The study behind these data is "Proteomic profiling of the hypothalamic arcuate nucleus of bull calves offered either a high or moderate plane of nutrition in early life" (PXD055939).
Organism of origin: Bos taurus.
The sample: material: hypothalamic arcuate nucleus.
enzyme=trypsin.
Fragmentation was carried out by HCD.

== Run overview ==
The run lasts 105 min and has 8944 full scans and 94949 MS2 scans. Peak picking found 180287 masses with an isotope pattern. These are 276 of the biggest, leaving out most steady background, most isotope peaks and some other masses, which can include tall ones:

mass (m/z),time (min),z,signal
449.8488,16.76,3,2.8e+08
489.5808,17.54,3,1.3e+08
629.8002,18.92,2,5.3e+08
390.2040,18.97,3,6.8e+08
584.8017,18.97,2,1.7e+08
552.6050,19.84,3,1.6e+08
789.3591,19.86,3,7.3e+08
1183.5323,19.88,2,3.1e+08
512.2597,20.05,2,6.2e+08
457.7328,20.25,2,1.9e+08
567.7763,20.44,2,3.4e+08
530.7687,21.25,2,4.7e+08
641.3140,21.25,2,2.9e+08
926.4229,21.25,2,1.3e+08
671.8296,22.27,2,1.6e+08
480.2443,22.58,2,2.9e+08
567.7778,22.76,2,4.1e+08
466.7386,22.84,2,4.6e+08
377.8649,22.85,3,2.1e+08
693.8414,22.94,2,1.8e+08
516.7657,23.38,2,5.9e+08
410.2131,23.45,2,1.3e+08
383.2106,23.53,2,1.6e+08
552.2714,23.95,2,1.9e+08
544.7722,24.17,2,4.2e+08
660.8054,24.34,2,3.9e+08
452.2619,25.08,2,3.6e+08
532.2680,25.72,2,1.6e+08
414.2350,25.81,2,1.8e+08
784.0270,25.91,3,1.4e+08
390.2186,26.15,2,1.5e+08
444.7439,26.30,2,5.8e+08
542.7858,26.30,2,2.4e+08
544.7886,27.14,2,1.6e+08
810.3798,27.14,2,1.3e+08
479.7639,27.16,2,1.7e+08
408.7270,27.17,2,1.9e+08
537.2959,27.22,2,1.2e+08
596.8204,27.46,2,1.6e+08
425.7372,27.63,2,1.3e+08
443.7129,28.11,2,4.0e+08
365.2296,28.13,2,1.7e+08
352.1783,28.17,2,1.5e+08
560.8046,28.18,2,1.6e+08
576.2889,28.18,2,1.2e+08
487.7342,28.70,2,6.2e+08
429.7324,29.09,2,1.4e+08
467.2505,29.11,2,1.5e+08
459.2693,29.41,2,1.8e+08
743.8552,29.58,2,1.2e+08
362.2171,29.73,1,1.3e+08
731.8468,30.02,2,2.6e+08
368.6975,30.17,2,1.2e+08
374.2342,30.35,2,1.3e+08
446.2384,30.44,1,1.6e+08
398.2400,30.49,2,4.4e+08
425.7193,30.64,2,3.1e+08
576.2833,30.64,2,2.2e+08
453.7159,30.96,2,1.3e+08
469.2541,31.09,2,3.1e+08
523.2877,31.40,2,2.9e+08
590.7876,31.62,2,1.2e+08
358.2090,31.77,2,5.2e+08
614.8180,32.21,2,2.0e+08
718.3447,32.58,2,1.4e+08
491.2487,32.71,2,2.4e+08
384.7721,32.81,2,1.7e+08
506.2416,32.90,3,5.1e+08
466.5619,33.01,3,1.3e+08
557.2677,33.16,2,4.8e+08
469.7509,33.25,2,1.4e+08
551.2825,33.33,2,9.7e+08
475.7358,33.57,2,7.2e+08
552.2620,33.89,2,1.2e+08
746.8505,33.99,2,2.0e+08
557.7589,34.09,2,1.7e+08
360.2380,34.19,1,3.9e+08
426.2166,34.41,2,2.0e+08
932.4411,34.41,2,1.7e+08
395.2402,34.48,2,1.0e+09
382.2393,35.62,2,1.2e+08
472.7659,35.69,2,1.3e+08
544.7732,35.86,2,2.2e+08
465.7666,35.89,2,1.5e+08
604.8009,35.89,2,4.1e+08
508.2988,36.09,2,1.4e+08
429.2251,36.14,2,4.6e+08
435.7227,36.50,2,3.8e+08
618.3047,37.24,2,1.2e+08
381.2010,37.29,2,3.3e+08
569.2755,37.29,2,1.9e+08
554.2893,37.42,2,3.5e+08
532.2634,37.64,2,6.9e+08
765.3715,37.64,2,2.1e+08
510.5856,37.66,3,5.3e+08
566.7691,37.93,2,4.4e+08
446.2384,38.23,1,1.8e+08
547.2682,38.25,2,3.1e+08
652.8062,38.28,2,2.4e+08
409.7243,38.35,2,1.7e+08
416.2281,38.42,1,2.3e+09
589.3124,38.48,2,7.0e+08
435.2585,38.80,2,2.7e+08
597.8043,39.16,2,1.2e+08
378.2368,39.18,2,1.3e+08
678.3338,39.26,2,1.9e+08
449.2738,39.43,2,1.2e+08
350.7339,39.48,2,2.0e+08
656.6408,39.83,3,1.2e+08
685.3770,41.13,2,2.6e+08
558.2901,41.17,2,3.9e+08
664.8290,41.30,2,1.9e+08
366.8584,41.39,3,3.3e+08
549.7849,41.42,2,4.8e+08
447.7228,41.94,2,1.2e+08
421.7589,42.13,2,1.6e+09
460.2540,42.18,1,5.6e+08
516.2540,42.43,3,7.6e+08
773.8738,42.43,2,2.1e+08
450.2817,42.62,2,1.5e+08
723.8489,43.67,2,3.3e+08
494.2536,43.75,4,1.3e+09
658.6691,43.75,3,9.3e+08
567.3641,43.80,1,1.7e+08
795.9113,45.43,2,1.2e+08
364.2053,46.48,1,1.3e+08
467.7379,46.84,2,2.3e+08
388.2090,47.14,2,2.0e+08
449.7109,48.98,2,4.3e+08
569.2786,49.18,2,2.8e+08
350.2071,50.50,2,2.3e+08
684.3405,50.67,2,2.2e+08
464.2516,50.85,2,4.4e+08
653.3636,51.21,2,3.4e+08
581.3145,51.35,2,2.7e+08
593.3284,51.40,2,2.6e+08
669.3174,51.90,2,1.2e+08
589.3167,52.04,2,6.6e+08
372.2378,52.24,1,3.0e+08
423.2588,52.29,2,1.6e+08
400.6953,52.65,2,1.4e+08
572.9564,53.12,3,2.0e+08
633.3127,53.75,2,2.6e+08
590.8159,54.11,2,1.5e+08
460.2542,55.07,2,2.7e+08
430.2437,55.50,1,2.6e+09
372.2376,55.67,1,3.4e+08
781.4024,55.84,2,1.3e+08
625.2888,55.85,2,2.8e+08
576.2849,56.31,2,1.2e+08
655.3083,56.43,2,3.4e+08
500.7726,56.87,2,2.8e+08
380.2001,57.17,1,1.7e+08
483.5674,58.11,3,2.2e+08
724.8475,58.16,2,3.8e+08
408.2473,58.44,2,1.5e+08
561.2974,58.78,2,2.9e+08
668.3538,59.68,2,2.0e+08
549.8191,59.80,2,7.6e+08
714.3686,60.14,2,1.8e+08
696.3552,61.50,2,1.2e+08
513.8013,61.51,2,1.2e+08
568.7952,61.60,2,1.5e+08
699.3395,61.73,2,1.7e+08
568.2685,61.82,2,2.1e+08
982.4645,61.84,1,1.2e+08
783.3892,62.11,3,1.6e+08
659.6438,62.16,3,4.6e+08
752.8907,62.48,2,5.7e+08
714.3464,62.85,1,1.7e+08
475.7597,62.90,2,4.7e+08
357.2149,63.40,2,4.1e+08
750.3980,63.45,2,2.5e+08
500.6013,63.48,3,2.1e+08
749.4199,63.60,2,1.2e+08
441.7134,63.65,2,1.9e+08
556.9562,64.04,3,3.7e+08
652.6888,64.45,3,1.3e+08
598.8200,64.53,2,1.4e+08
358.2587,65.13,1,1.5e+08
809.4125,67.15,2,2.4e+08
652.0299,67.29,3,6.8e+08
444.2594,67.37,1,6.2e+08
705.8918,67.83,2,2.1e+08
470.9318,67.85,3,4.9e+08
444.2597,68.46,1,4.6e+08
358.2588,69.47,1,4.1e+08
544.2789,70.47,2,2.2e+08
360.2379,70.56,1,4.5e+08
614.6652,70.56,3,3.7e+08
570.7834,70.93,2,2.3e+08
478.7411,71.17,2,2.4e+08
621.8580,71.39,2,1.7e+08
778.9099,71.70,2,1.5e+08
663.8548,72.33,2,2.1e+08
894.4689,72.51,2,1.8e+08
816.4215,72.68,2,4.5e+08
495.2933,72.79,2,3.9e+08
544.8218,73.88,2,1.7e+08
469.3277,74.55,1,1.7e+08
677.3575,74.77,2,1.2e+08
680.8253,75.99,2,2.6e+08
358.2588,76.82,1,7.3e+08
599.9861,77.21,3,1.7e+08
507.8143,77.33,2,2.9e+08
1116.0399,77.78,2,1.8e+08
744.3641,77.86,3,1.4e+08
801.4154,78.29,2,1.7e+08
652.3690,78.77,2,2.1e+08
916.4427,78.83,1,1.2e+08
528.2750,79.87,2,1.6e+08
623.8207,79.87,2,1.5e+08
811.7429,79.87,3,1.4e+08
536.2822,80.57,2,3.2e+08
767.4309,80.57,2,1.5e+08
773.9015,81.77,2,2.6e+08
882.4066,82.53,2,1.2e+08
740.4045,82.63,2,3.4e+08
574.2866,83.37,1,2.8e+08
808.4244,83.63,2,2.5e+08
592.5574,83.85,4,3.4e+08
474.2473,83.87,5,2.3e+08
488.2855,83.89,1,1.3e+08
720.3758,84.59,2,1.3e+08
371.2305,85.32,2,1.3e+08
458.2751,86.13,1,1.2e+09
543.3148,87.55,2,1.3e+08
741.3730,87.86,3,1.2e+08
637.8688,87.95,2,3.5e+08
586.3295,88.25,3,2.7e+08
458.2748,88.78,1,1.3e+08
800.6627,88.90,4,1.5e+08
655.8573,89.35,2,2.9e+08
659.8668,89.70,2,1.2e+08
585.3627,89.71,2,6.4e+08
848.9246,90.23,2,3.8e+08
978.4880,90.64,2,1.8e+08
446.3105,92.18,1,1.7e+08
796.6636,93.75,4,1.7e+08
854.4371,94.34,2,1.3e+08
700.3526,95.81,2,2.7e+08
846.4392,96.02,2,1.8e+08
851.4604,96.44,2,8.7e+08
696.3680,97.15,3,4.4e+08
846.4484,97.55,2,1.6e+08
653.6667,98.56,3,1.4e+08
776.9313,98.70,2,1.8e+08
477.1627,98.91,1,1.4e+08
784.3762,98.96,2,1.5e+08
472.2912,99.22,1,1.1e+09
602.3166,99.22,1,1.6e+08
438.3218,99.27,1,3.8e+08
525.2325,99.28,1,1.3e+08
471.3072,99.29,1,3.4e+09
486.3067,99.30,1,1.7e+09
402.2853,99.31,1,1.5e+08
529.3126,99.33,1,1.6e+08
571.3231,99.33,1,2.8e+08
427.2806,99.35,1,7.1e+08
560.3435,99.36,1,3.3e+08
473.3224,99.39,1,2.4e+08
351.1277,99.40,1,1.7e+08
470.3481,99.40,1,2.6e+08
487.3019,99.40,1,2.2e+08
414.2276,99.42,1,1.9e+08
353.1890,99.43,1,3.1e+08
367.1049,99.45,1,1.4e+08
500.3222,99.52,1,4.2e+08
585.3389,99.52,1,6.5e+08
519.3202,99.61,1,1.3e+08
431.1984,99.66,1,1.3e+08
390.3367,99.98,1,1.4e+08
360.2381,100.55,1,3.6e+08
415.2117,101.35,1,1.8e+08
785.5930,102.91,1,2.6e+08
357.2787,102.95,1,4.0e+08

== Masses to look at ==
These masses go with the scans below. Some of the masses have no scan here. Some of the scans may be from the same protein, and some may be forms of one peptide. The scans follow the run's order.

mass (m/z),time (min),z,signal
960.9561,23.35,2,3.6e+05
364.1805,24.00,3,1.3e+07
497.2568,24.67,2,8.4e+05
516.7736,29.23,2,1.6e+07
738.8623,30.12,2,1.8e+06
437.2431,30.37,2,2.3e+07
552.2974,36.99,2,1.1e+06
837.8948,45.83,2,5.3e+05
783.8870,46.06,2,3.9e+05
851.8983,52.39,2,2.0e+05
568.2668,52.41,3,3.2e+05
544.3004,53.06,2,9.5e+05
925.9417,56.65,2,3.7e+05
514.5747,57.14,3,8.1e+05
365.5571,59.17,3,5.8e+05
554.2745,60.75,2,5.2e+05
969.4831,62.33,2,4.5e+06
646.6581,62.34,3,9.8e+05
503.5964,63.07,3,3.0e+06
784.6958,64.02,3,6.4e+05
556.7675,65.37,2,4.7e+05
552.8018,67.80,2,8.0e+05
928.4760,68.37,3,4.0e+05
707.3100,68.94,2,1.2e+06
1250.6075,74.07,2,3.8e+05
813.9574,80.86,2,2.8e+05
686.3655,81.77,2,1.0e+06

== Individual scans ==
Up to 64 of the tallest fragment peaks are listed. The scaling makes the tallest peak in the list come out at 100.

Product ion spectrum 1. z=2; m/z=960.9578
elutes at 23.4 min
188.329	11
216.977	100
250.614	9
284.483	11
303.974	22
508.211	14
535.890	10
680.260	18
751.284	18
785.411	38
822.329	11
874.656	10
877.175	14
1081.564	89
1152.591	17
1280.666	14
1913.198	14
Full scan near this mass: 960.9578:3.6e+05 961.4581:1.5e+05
Leading candidate: EPQGNDGAAPGAAPASGPAASK
Assignment confidence: 60%
Runners-up: none found
Marked peaks:
b5-H2O 508.211
b7-H2O 680.260
y9 785.411
b9-H2O 822.329
y13 1081.564
y14 1152.591
y16 1280.666

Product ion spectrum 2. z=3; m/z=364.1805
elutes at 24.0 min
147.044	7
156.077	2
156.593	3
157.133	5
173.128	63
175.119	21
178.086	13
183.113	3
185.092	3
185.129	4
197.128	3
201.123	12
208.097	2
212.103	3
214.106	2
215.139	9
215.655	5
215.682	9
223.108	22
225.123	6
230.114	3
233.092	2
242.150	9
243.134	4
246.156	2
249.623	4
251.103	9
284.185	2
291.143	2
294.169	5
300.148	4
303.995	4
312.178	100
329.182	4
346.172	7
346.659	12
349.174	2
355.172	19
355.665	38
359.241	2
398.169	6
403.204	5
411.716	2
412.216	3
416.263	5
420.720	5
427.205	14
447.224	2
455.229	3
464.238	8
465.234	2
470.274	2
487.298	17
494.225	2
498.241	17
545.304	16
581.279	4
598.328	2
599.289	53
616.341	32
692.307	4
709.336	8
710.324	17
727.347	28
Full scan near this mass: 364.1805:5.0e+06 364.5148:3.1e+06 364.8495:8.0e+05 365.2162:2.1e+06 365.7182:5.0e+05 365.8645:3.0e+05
Leading candidate: YSLQTADHR
Assignment confidence: 99%
Runners-up: none found
Marked peaks:
y2²⁺ 156.593
int SL-CO 173.128
y1 175.119
int SL-H2O 183.113
int SL 201.123
int QT-H2O 212.103
y3²⁺ 214.106
a2 223.108
int QT 230.114
b2-H2O 233.092
int LQ 242.150
y4²⁺ 249.623
b2 251.103
y5-H2O²⁺ 291.143
y2-H2O 294.169
y5²⁺ 300.148
y2 312.178
int SLQ 329.182
b3-H2O 346.172
y6-H2O²⁺ 355.172
y6-NH3²⁺ 355.665
y7-H2O²⁺ 411.716
y7²⁺ 420.720
y3 427.205
y8-H2O²⁺ 455.229
y8²⁺ 464.238
y4 498.241
y5-H2O 581.279
y5 599.289
y6-H2O 709.336
y6-NH3 710.324
y6 727.347

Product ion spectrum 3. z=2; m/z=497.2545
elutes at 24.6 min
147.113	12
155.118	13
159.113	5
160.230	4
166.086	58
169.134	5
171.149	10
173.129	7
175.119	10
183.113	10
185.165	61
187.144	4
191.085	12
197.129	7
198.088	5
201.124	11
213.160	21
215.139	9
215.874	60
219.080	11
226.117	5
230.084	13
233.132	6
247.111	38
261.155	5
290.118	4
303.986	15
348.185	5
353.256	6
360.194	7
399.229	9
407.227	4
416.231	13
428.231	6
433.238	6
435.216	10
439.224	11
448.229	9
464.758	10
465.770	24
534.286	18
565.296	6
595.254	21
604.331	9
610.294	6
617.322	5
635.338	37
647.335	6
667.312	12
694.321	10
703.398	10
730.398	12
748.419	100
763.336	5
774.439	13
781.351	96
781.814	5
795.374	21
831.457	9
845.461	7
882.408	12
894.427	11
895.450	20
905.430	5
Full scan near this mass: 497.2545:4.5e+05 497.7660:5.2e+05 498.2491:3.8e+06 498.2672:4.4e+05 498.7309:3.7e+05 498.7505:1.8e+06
Leading candidate: VLSVC[Carbamidomethyl]SSNK
Assignment confidence: 99%
Runners-up: none found
Marked peaks:
y1 147.113
a2 185.165
b2 213.160
y2 261.155
y3 348.185
y4 435.216
y5 595.254
y6 694.321
y7-H2O 763.336
y7 781.351
y8 894.427

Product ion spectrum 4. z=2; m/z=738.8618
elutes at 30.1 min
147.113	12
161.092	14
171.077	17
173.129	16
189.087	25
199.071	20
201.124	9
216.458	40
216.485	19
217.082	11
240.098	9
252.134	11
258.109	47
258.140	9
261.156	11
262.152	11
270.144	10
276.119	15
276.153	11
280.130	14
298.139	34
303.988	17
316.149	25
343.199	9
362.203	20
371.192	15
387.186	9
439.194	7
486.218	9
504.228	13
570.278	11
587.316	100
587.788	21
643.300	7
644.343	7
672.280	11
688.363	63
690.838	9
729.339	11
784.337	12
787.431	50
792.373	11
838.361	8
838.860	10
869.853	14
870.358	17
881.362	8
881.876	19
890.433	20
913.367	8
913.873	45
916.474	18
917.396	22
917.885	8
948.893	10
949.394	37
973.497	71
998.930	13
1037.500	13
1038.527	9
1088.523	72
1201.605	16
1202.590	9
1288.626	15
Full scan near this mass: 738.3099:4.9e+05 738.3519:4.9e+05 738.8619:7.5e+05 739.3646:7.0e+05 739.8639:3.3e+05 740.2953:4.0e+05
Leading candidate: TSSLDGEVTPQTNK
Assignment confidence: 99%
Runners-up: none found
Marked peaks:
y1 147.113
a2 161.092
b2-H2O 171.077
int SL-CO 173.129
b2 189.087
int SL 201.124
b3-H2O 258.109
y2 261.156
b3 276.119
int SLD-H2O 298.139
int SLD 316.149
y3 362.203
b4-H2O 371.192
int GEVT 387.186
b5-H2O 486.218
b5 504.228
y5 587.316
b7-H2O 672.280
y6 688.363
y7 787.431
y8 916.474
y9 973.497
y10 1088.523
y11 1201.605

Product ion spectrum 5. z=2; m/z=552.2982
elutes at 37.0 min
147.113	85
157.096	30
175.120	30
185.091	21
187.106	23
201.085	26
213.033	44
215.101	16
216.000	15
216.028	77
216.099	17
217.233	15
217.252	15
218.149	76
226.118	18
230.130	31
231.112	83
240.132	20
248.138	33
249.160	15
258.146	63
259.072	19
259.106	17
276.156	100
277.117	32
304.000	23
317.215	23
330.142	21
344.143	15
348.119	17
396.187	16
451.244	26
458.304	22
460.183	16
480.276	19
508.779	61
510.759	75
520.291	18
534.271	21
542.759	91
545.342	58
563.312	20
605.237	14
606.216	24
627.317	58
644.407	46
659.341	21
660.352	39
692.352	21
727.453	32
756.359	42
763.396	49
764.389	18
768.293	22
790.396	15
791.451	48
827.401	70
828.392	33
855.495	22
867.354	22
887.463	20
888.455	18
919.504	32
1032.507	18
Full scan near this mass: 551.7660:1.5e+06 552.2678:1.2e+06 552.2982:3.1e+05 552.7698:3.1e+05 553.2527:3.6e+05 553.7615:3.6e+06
Leading candidate: SPQM[Oxidation]VSAIVR
Assignment confidence: 99%
Runners-up: none found
Marked peaks:
a2 157.096
y1 175.120
b2 185.091
b4-CH4SO 396.187
y8-H2O²⁺ 451.244
y4 458.304
b4 460.183
y9²⁺ 508.779
y5 545.342
y6 644.407
y7 791.451
y8 919.504

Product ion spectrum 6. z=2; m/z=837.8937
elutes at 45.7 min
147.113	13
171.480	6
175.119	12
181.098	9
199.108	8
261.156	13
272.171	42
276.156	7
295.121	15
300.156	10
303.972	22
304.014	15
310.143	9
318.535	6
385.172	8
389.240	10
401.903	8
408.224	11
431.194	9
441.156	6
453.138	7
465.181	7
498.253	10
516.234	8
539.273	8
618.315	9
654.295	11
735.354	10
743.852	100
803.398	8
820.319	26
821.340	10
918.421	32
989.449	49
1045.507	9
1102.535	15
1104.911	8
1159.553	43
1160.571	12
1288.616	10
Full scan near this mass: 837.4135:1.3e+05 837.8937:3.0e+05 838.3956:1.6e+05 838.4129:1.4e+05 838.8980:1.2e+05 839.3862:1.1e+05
Leading candidate: TSPTEGLADNANDLEK
Assignment confidence: 99%
Runners-up: none found
Marked peaks:
y1 147.113
int PT-H2O 181.098
int PT 199.108
y2 276.156
int EGL 300.156
int PTEG 385.172
y3 389.240
b5 516.234
y5 618.315
y14-NH3²⁺ 735.354
y14²⁺ 743.852
y7 803.398
y8 918.421
y9 989.449
y10 1102.535
y11 1159.553
y12 1288.616

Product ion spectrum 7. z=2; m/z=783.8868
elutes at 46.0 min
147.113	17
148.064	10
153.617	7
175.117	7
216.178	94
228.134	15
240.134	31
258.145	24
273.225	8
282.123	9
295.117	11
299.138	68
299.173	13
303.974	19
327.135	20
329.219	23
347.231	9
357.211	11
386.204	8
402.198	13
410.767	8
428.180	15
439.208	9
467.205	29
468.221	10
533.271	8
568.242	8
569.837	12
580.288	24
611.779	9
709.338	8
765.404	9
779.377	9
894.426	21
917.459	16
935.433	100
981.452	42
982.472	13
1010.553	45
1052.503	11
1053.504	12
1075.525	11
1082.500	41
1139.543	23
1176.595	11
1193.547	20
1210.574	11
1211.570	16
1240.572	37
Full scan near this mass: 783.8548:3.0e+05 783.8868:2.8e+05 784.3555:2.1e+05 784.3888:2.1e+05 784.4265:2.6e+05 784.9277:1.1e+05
Leading candidate: VSAVQFPESSDTTAK
Assignment confidence: 90%
Runners-up: none found
Marked peaks:
y1 147.113
b3-H2O 240.134
b3 258.145
int AVQ 299.173
a4 329.219
b4 357.211
int SAVQ 386.204
y9²⁺ 468.221
y7 709.338
y9 935.433
y10 1082.500

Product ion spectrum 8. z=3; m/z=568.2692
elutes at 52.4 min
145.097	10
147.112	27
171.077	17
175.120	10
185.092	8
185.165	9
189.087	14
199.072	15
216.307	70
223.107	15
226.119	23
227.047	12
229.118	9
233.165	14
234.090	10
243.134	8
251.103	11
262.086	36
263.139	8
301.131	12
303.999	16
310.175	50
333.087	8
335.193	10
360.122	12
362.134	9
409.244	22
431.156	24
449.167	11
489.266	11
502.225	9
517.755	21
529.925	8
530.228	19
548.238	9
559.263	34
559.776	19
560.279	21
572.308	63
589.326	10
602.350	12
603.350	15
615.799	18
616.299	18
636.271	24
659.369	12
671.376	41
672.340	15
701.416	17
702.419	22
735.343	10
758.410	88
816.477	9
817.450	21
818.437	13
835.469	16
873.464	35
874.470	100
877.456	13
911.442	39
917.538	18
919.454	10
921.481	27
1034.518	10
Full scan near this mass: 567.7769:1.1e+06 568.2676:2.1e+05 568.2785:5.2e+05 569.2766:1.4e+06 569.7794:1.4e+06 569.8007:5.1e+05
Leading candidate: DPM[Oxidation]LLSGTHVMEGSGR
Assignment confidence: 90%
Runners-up: none found
Marked peaks:
y1 175.120
a2 185.092
b3 360.122
y15³⁺ 529.925
y11²⁺ 559.263
y12²⁺ 615.799
y12²⁺ M+1 616.299
y6 636.271
y13²⁺ 672.340
y7 735.343

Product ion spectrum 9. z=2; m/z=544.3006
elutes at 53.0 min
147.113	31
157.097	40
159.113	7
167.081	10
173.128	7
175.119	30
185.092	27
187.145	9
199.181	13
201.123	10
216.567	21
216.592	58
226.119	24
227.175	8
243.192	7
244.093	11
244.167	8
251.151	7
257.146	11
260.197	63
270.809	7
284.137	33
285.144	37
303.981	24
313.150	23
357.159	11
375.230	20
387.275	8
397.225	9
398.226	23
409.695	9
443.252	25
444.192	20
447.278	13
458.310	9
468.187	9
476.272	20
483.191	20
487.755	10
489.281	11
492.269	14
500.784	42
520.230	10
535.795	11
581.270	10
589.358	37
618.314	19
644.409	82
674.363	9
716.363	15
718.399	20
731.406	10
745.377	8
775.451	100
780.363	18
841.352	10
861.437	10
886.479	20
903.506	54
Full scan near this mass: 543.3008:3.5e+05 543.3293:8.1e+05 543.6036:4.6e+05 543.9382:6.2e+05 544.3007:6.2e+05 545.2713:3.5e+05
Against scan 5, this peptide measures about 16.00 Da lighter. Recurring here: that scan's b2, y1, y4 and y6. Shifted by that mass, divided by the ion's charge: that scan's b4 to 444.192, y7 to 775.451, y8 to 903.506, y9²⁺ to 500.784.
Leading candidate: SPQMVSAIVR
Assignment confidence: 99%
Runners-up: none found
Marked peaks:
a2 157.097
b2-H2O 167.081
y1 175.119
b2 185.092
int PQ 226.119
b3 313.150
int PQM 357.159
y3 387.275
y8-H2O²⁺ 443.252
b4 444.192
y4 458.310
y9-NH3²⁺ 492.269
y9²⁺ 500.784
y6 644.409
y7 775.451
y8-NH3 886.479
y8 903.506

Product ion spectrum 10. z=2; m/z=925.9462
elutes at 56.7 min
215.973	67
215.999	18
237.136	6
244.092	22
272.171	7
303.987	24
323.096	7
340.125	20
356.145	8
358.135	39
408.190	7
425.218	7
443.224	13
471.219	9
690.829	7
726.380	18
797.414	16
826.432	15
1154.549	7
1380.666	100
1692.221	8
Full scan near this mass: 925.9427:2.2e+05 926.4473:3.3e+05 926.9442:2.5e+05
Leading candidate: ENNIPEEVEAPEVEPR
Assignment confidence: 90%
Runners-up: none found
Marked peaks:
b2 244.092
y2 272.171
b3-H2O 340.125
int PEE 356.145
b3 358.135
a4 443.224
b4 471.219
y12²⁺ 690.829
y6 726.380
y7 797.414
y12 1380.666

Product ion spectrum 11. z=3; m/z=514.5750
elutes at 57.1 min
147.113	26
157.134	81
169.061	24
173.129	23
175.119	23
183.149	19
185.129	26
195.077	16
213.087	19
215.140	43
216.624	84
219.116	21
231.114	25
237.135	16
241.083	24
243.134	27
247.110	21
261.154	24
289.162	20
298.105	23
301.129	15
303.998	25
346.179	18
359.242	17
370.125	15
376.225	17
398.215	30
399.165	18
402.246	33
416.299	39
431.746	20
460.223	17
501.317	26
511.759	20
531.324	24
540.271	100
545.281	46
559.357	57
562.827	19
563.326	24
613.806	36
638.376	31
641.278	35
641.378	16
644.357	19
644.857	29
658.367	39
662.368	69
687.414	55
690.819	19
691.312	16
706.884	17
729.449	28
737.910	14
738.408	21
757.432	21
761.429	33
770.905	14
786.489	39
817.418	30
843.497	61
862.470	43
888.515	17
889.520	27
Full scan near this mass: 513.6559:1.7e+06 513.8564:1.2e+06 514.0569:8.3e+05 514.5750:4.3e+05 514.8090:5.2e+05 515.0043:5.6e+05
Leading candidate: EGEFGC[Carbamidomethyl]TVMDLRK
Assignment confidence: 99%
Runners-up: none found
Marked peaks:
y1 147.113
b2-H2O 169.061
b3-H2O 298.105
y3 416.299
y7²⁺ 431.746
y8²⁺ 511.759
y4 531.324
y9²⁺ 540.271
y10²⁺ 613.806
y5-H2O 644.357
y5 662.368
y6 761.429
y7 862.470
Apparently also in the isolation window: ELVQTVLAR/2 at m/z 514.81, with y1 175.119, b2 243.134, y3 359.242, y5 559.357, y6 687.414, y7 786.489

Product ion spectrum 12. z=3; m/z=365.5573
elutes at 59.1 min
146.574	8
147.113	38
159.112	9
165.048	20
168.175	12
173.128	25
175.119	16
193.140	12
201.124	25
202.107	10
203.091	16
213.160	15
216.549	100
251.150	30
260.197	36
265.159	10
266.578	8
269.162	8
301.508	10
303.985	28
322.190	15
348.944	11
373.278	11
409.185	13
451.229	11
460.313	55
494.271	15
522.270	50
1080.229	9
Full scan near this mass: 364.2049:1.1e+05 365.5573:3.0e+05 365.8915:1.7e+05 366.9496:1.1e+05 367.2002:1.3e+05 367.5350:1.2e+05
Leading candidate: LHAEAISLLK
Assignment confidence: 99%
Runners-up: none found
Marked peaks:
y1 147.113
b2 251.150
y2 260.197
b3 322.190
y3 373.278
int HAEA 409.185
b4 451.229
y4 460.313
a5 494.271
b5 522.270

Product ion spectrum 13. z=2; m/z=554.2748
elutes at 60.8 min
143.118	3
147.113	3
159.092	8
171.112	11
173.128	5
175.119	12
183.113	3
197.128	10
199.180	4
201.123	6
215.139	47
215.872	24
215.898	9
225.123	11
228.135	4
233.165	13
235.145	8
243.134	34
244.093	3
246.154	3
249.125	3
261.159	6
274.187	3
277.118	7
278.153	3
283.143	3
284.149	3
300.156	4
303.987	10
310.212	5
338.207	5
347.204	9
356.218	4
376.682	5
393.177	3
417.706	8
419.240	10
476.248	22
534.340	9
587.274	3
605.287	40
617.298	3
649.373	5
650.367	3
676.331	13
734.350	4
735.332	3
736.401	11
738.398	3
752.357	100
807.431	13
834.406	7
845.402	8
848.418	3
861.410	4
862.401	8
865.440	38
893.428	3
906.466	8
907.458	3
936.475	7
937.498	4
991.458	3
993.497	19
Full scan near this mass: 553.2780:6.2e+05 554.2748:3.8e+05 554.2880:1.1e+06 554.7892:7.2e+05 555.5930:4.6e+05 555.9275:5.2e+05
Leading candidate: unknown
Part of the spectrum fits: ELIFEETAR/2 at m/z 554.29, with y1 175.119, b2 243.134, y2 246.154, y3 347.204, b3 356.218, y4 476.248, y5 605.287, y6 752.357, y7 865.440

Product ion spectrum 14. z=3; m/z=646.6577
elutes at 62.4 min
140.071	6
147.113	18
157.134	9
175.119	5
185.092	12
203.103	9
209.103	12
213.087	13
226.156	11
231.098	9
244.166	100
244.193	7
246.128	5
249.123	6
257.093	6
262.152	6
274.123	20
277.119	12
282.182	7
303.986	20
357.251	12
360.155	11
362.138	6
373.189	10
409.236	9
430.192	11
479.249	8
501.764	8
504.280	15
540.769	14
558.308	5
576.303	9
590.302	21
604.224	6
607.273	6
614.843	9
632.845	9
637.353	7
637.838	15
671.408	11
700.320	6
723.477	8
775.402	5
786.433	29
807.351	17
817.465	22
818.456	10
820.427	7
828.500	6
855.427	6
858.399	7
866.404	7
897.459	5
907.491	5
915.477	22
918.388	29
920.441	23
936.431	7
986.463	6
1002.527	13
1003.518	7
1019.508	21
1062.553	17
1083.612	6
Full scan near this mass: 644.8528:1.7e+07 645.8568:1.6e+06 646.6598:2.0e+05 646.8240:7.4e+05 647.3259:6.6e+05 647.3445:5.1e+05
Leading candidate: [Acetyl]-TNPTEHTLPSNSILESR
Assignment confidence: 90%
Runners-up: none found
Marked peaks:
y1 175.119
y2 262.152
y3-H2O 373.189
y9²⁺ 501.764
y4 504.280
y10²⁺ 558.308
b8 936.431
y9 1002.527
Apparently also in the isolation window: ETFEDSNLIPK/2 at m/z 646.82, with y1 147.113, b2 231.098, y2 244.166, y3 357.251, y6 671.408, y7 786.433, y8 915.477, y9 1062.553

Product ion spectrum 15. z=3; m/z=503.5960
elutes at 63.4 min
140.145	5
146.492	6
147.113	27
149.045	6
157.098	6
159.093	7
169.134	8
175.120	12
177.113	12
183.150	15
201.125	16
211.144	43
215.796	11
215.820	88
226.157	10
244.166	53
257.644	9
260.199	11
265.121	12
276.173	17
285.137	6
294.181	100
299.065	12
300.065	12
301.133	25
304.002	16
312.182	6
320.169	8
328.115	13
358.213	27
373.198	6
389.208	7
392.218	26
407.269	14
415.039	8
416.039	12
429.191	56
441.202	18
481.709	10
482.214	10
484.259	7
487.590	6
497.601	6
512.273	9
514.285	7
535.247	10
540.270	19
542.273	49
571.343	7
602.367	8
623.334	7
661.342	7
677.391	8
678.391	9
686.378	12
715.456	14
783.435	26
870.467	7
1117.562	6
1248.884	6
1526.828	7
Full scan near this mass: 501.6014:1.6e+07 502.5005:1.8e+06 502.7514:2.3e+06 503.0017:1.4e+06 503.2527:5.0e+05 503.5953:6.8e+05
Leading candidate: YHQIPSPDDLVPK
Assignment confidence: 99%
Runners-up: none found
Marked peaks:
y1 147.113
y2-H2O 226.157
y2 244.166
b2 301.133
b5²⁺ 320.169
int PDD 328.115
y7²⁺ 392.218
b3 429.191
int PDDL 441.202
y9²⁺ 484.259
precursor-H2O³⁺ 497.601
int PDDLV 540.270
b4 542.273
y5 571.343
y6 686.378
y7 783.435
y8 870.467

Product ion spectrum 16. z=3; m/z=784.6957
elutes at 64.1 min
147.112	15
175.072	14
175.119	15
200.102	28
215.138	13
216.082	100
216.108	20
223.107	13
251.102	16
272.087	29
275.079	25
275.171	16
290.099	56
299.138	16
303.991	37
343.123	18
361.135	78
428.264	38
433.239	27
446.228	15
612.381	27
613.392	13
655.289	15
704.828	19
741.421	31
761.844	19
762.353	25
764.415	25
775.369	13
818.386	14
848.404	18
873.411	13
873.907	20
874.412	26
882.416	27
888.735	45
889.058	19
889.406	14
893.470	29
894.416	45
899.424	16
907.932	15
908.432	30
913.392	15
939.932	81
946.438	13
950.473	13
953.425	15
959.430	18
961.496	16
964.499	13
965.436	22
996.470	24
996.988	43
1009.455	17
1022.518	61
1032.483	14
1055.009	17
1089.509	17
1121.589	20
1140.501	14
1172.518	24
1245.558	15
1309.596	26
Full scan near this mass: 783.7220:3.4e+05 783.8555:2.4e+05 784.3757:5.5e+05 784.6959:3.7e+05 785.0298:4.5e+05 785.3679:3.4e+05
Leading candidate: SSDAIDQINVHYGGVM[Oxidation]NLC[Carbamidomethyl]SR
Assignment confidence: 99%
Runners-up: none found
Marked peaks:
b2 175.072
y1 175.119
b3-H2O 272.087
b3 290.099
b4-H2O 343.123
b4 361.135
y11²⁺ 655.289
y12²⁺ 704.828
y13²⁺ 761.844
y14²⁺ 818.386
y15-H2O²⁺ 873.411
y15-NH3²⁺ 873.907
y15-NH3²⁺ M+1 874.412
y15²⁺ 882.416
y16-CH4SO²⁺ 907.932
y16-CH4SO²⁺ M+1 908.432
y16²⁺ 939.932
y17²⁺ 996.470
y9 1009.455
y19²⁺ 1089.509
y10 1172.518
y11 1309.596

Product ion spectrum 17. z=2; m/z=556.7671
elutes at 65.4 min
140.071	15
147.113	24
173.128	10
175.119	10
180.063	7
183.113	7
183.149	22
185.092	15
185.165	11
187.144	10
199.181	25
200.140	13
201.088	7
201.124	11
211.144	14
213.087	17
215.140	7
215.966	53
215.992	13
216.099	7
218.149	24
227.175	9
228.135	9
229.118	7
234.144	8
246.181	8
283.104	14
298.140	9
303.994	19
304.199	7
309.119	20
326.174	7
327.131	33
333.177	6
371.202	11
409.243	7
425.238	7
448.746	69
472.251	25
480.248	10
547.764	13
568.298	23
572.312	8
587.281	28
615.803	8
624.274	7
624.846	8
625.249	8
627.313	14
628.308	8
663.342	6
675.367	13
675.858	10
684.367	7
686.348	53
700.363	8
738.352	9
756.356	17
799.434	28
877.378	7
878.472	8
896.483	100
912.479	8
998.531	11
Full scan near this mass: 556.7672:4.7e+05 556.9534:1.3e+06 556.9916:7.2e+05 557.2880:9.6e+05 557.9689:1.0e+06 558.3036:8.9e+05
Leading candidate: QDIEFFDAK
Assignment confidence: 90%
Runners-up: none found
Marked peaks:
y1 147.113
y2-H2O 200.140
y2-NH3 201.124
a2 216.099
y2 218.149
y3 333.177
y4 480.248
precursor-H2O²⁺ 547.764
y5 627.313
y6-H2O 738.352
y6 756.356
b7-H2O 877.378
Apparently also in the isolation window: ETNLDSLPLVDTHSK/3 at m/z 556.95, with y2 234.144, y3 371.202, y4 472.251, y5 587.281, y6 686.348, y7 799.434, y8 896.483

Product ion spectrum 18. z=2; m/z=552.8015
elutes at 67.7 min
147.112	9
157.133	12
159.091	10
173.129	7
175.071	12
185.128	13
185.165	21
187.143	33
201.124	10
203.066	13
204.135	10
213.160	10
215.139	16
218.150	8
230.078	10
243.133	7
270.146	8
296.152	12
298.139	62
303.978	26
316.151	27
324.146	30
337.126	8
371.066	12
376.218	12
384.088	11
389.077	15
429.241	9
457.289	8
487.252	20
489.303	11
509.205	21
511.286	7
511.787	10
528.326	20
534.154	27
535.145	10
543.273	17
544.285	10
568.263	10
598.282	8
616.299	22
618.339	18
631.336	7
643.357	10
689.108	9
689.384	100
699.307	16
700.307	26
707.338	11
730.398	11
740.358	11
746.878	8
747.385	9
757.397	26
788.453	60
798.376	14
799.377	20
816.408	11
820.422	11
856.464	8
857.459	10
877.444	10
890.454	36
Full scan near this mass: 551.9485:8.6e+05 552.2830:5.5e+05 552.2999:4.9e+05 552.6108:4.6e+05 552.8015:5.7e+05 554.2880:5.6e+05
Leading candidate: DSLVAELSAAK via the M+1 peak
Assignment confidence: 90%
Runners-up: none found
Marked peaks:
y1 147.112
a2 175.071
y2-NH3 201.124
b2 203.066
y2 218.150
b3-H2O 298.139
b3 316.151
y4 376.218
y5 489.303
y6 618.339
y7 689.384
y8 788.453
Apparently also in the isolation window: HWPFMVVNDAGRPK/3 at m/z 551.95, with b2 324.146, y4 457.289, y5 528.326, b4 568.263, b5 699.307, y7 757.397, b6 798.376, y8 856.464

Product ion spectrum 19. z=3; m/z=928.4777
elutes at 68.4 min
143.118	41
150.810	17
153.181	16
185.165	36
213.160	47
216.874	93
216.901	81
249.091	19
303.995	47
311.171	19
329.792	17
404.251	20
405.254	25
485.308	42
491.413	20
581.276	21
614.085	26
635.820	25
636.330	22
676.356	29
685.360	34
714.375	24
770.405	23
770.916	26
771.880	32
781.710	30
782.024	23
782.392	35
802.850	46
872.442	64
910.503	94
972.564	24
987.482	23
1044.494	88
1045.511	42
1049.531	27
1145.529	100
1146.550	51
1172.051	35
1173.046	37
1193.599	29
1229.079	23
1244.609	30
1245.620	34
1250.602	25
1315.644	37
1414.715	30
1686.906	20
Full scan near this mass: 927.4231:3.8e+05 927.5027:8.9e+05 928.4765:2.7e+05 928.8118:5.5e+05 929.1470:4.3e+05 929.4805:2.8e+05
Leading candidate: GIIDSTVGDQRQVVAVTGDGTNDGPALK
Assignment confidence: 90%
Runners-up: none found
Marked peaks:
a2 143.118
y5 485.308
b12²⁺ 635.820
b13-H2O²⁺ 676.356
b13²⁺ 685.360
y7 714.375
b15²⁺ 770.405
y9 872.442
y10 987.482
y11 1044.494
y21²⁺ 1049.531
y12 1145.529
y13 1244.609
y13 M+1 1245.620
y25²⁺ 1250.602
y14 1315.644
y15 1414.715

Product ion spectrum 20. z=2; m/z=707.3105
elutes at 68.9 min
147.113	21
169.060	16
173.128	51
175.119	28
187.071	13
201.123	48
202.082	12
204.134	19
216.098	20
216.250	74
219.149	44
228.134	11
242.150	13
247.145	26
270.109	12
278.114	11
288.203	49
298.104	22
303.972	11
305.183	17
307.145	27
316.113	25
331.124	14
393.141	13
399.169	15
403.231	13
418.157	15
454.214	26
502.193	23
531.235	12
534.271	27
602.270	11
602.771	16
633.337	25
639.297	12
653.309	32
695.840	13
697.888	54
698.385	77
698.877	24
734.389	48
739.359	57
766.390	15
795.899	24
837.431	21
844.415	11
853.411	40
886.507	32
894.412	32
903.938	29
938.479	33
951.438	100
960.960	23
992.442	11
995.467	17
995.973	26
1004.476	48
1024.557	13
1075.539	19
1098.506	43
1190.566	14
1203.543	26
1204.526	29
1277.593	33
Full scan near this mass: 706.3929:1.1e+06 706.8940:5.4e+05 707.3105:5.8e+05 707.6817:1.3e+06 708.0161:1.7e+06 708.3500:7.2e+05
Relative to scan 11, the neutral mass is about 128.10 Da lighter. Moved by the same mass: that scan's y3 to 288.203 (y2 here), y4 to 403.231 (y3 here), y5 to 534.271 (y4 here), y6 to 633.337 (y5 here), y7 to 734.389 (y6 here).
Leading candidate: EGEFGC[Carbamidomethyl]TVMDLR
Assignment confidence: 99%
Runners-up: none found
Marked peaks:
b2-H2O 169.060
y1 175.119
b2 187.071
y2 288.203
b3-H2O 298.104
b3 316.113
y3 403.231
b5-H2O 502.193
y4 534.271
y5 633.337
y6 734.389
y7 894.412
y8 951.438
y9 1098.506
Apparently also in the isolation window: ISNTDISISDHTALAQFC[Carbamidomethyl]K/3 at m/z 707.68, with y1 147.113, b2 201.123, y2 307.145, y3 454.214, y5 653.309, y6 766.390, y7 837.431, y8 938.479, y9 1075.539, y10 1190.566, y11 1277.593

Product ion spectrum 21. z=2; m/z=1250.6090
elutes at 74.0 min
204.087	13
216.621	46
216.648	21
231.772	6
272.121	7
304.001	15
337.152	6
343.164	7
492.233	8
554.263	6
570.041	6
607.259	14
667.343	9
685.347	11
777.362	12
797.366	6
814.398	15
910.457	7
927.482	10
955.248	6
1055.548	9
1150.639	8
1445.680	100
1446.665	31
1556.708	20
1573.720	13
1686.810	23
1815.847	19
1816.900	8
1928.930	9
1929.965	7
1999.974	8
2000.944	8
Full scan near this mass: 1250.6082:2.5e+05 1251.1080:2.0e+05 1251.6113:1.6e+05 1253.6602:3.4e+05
Leading candidate: TQDGVALEIQPLNSQEGIDSEEK
Assignment confidence: 90%
Runners-up: none found
Marked peaks:
int DGV 272.121
int DGVA 343.164
y4 492.233
b6-H2O 554.263
y5 607.259
b7-H2O 667.343
b7 685.347
y7 777.362
b8-NH3 797.366
b8 814.398
b9-NH3 910.457
b9 927.482
b10 1055.548
y13 1445.680
y14-NH3 1556.708
y14 1573.720
y15 1686.810
y16 1815.847
y17 1928.930
y18 1999.974

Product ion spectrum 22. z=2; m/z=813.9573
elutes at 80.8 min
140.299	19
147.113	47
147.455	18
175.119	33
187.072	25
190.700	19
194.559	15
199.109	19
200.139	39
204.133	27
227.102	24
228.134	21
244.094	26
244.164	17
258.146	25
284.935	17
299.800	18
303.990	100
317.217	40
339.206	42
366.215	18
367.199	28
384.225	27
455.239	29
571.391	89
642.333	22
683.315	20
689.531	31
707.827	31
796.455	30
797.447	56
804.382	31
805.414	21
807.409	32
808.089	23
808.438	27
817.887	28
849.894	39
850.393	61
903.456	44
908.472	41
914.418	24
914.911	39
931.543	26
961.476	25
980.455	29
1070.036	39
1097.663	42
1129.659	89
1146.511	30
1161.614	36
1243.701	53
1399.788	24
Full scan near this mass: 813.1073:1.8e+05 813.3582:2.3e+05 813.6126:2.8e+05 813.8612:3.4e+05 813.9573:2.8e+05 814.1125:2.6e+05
Leading candidate: QVGVNPTSIDSVIIGK
Assignment confidence: 90%
Runners-up: none found
Marked peaks:
y1 147.113
a2 200.139
y2 204.133
b2 228.134
y3 317.217
b4-H2O 366.215
b4-NH3 367.199
b4 384.225
y9 931.543
y11 1129.659
y12 1243.701
y14 1399.788

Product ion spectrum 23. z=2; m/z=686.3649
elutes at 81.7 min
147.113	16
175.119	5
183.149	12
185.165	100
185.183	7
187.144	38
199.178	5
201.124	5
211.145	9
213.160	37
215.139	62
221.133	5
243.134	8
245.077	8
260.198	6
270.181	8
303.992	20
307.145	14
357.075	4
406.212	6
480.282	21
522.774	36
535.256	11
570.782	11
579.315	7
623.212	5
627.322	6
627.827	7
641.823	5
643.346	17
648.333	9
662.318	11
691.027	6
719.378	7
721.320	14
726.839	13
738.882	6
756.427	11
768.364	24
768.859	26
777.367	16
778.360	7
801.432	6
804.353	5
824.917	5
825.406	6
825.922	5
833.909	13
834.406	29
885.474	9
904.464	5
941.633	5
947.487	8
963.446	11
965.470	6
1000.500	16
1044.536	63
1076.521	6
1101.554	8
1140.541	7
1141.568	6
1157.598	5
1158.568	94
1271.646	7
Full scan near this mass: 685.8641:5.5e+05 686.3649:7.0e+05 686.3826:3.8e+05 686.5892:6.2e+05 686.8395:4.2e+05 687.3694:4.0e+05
Leading candidate: unidentified
Part of the spectrum fits: KPFPINHGETSDETLLEDAIEVC[Carbamidomethyl]K/4 at m/z 686.34, with y1 147.113, y2 307.145, y3 406.212, y4 535.256, y6 719.378, y7 834.406, y8 963.446

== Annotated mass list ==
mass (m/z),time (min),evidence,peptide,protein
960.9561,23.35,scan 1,EPQGNDGAAPGAAPASGPAASK (uncertain),"VPS11, if the peptide is right"
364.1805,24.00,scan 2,YSLQTADHR,FSCN1
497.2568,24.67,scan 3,VLSVC[Carbamidomethyl]SSNK,CTNNB1
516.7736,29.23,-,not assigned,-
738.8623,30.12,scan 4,TSSLDGEVTPQTNK,ATP2B4
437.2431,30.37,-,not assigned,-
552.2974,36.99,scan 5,SPQM[Oxidation]VSAIVR,CTNNB1
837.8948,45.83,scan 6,TSPTEGLADNANDLEK,a variant or close relative of ATP2B4
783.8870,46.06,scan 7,VSAVQFPESSDTTAK,PDE3A
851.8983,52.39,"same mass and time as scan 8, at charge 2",DPM[Oxidation]LLSGTHVMEGSGR,ATP2B4
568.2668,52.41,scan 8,DPM[Oxidation]LLSGTHVMEGSGR,ATP2B4
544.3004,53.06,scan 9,SPQMVSAIVR,CTNNB1
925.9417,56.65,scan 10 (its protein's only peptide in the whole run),ENNIPEEVEAPEVEPR,PCIF1 (rests on one peptide)
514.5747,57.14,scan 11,EGEFGC[Carbamidomethyl]TVMDLRK,ATP2B4
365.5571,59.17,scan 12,LHAEAISLLK,VPS11
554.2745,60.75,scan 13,not assigned,-
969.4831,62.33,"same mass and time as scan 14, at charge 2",[Acetyl]-TNPTEHTLPSNSILESR,ATP2B4
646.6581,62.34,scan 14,[Acetyl]-TNPTEHTLPSNSILESR,ATP2B4
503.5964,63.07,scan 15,YHQIPSPDDLVPK,ATP2B4
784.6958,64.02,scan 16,SSDAIDQINVHYGGVM[Oxidation]NLC[Carbamidomethyl]SR,ATP2B4
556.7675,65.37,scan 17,QDIEFFDAK,ABCB8
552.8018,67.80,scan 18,DSLVAELSAAK via the M+1 peak,EEA1
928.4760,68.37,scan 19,GIIDSTVGDQRQVVAVTGDGTNDGPALK,ATP2B4
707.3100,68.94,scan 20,EGEFGC[Carbamidomethyl]TVMDLR,ATP2B4
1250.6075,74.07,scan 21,TQDGVALEIQPLNSQEGIDSEEK,ATP2B4
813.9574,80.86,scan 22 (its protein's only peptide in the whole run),QVGVNPTSIDSVIIGK,APTX (rests on one peptide)
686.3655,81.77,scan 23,not assigned,-

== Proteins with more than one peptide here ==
- Scans 3, 5 and 9: 2 peptides of Catenin beta-1 (CTNNB1, Q0VCX4). These scans cover residues 191-200 and 346-354 of its 781 residues.
- Scans 4, 6, 8, 11, 14, 15, 16, 19, 20 and 21: 10 peptides of Plasma membrane calcium-transporting ATPase 4 (ATP2B4, D3K0R6) or of its close relatives.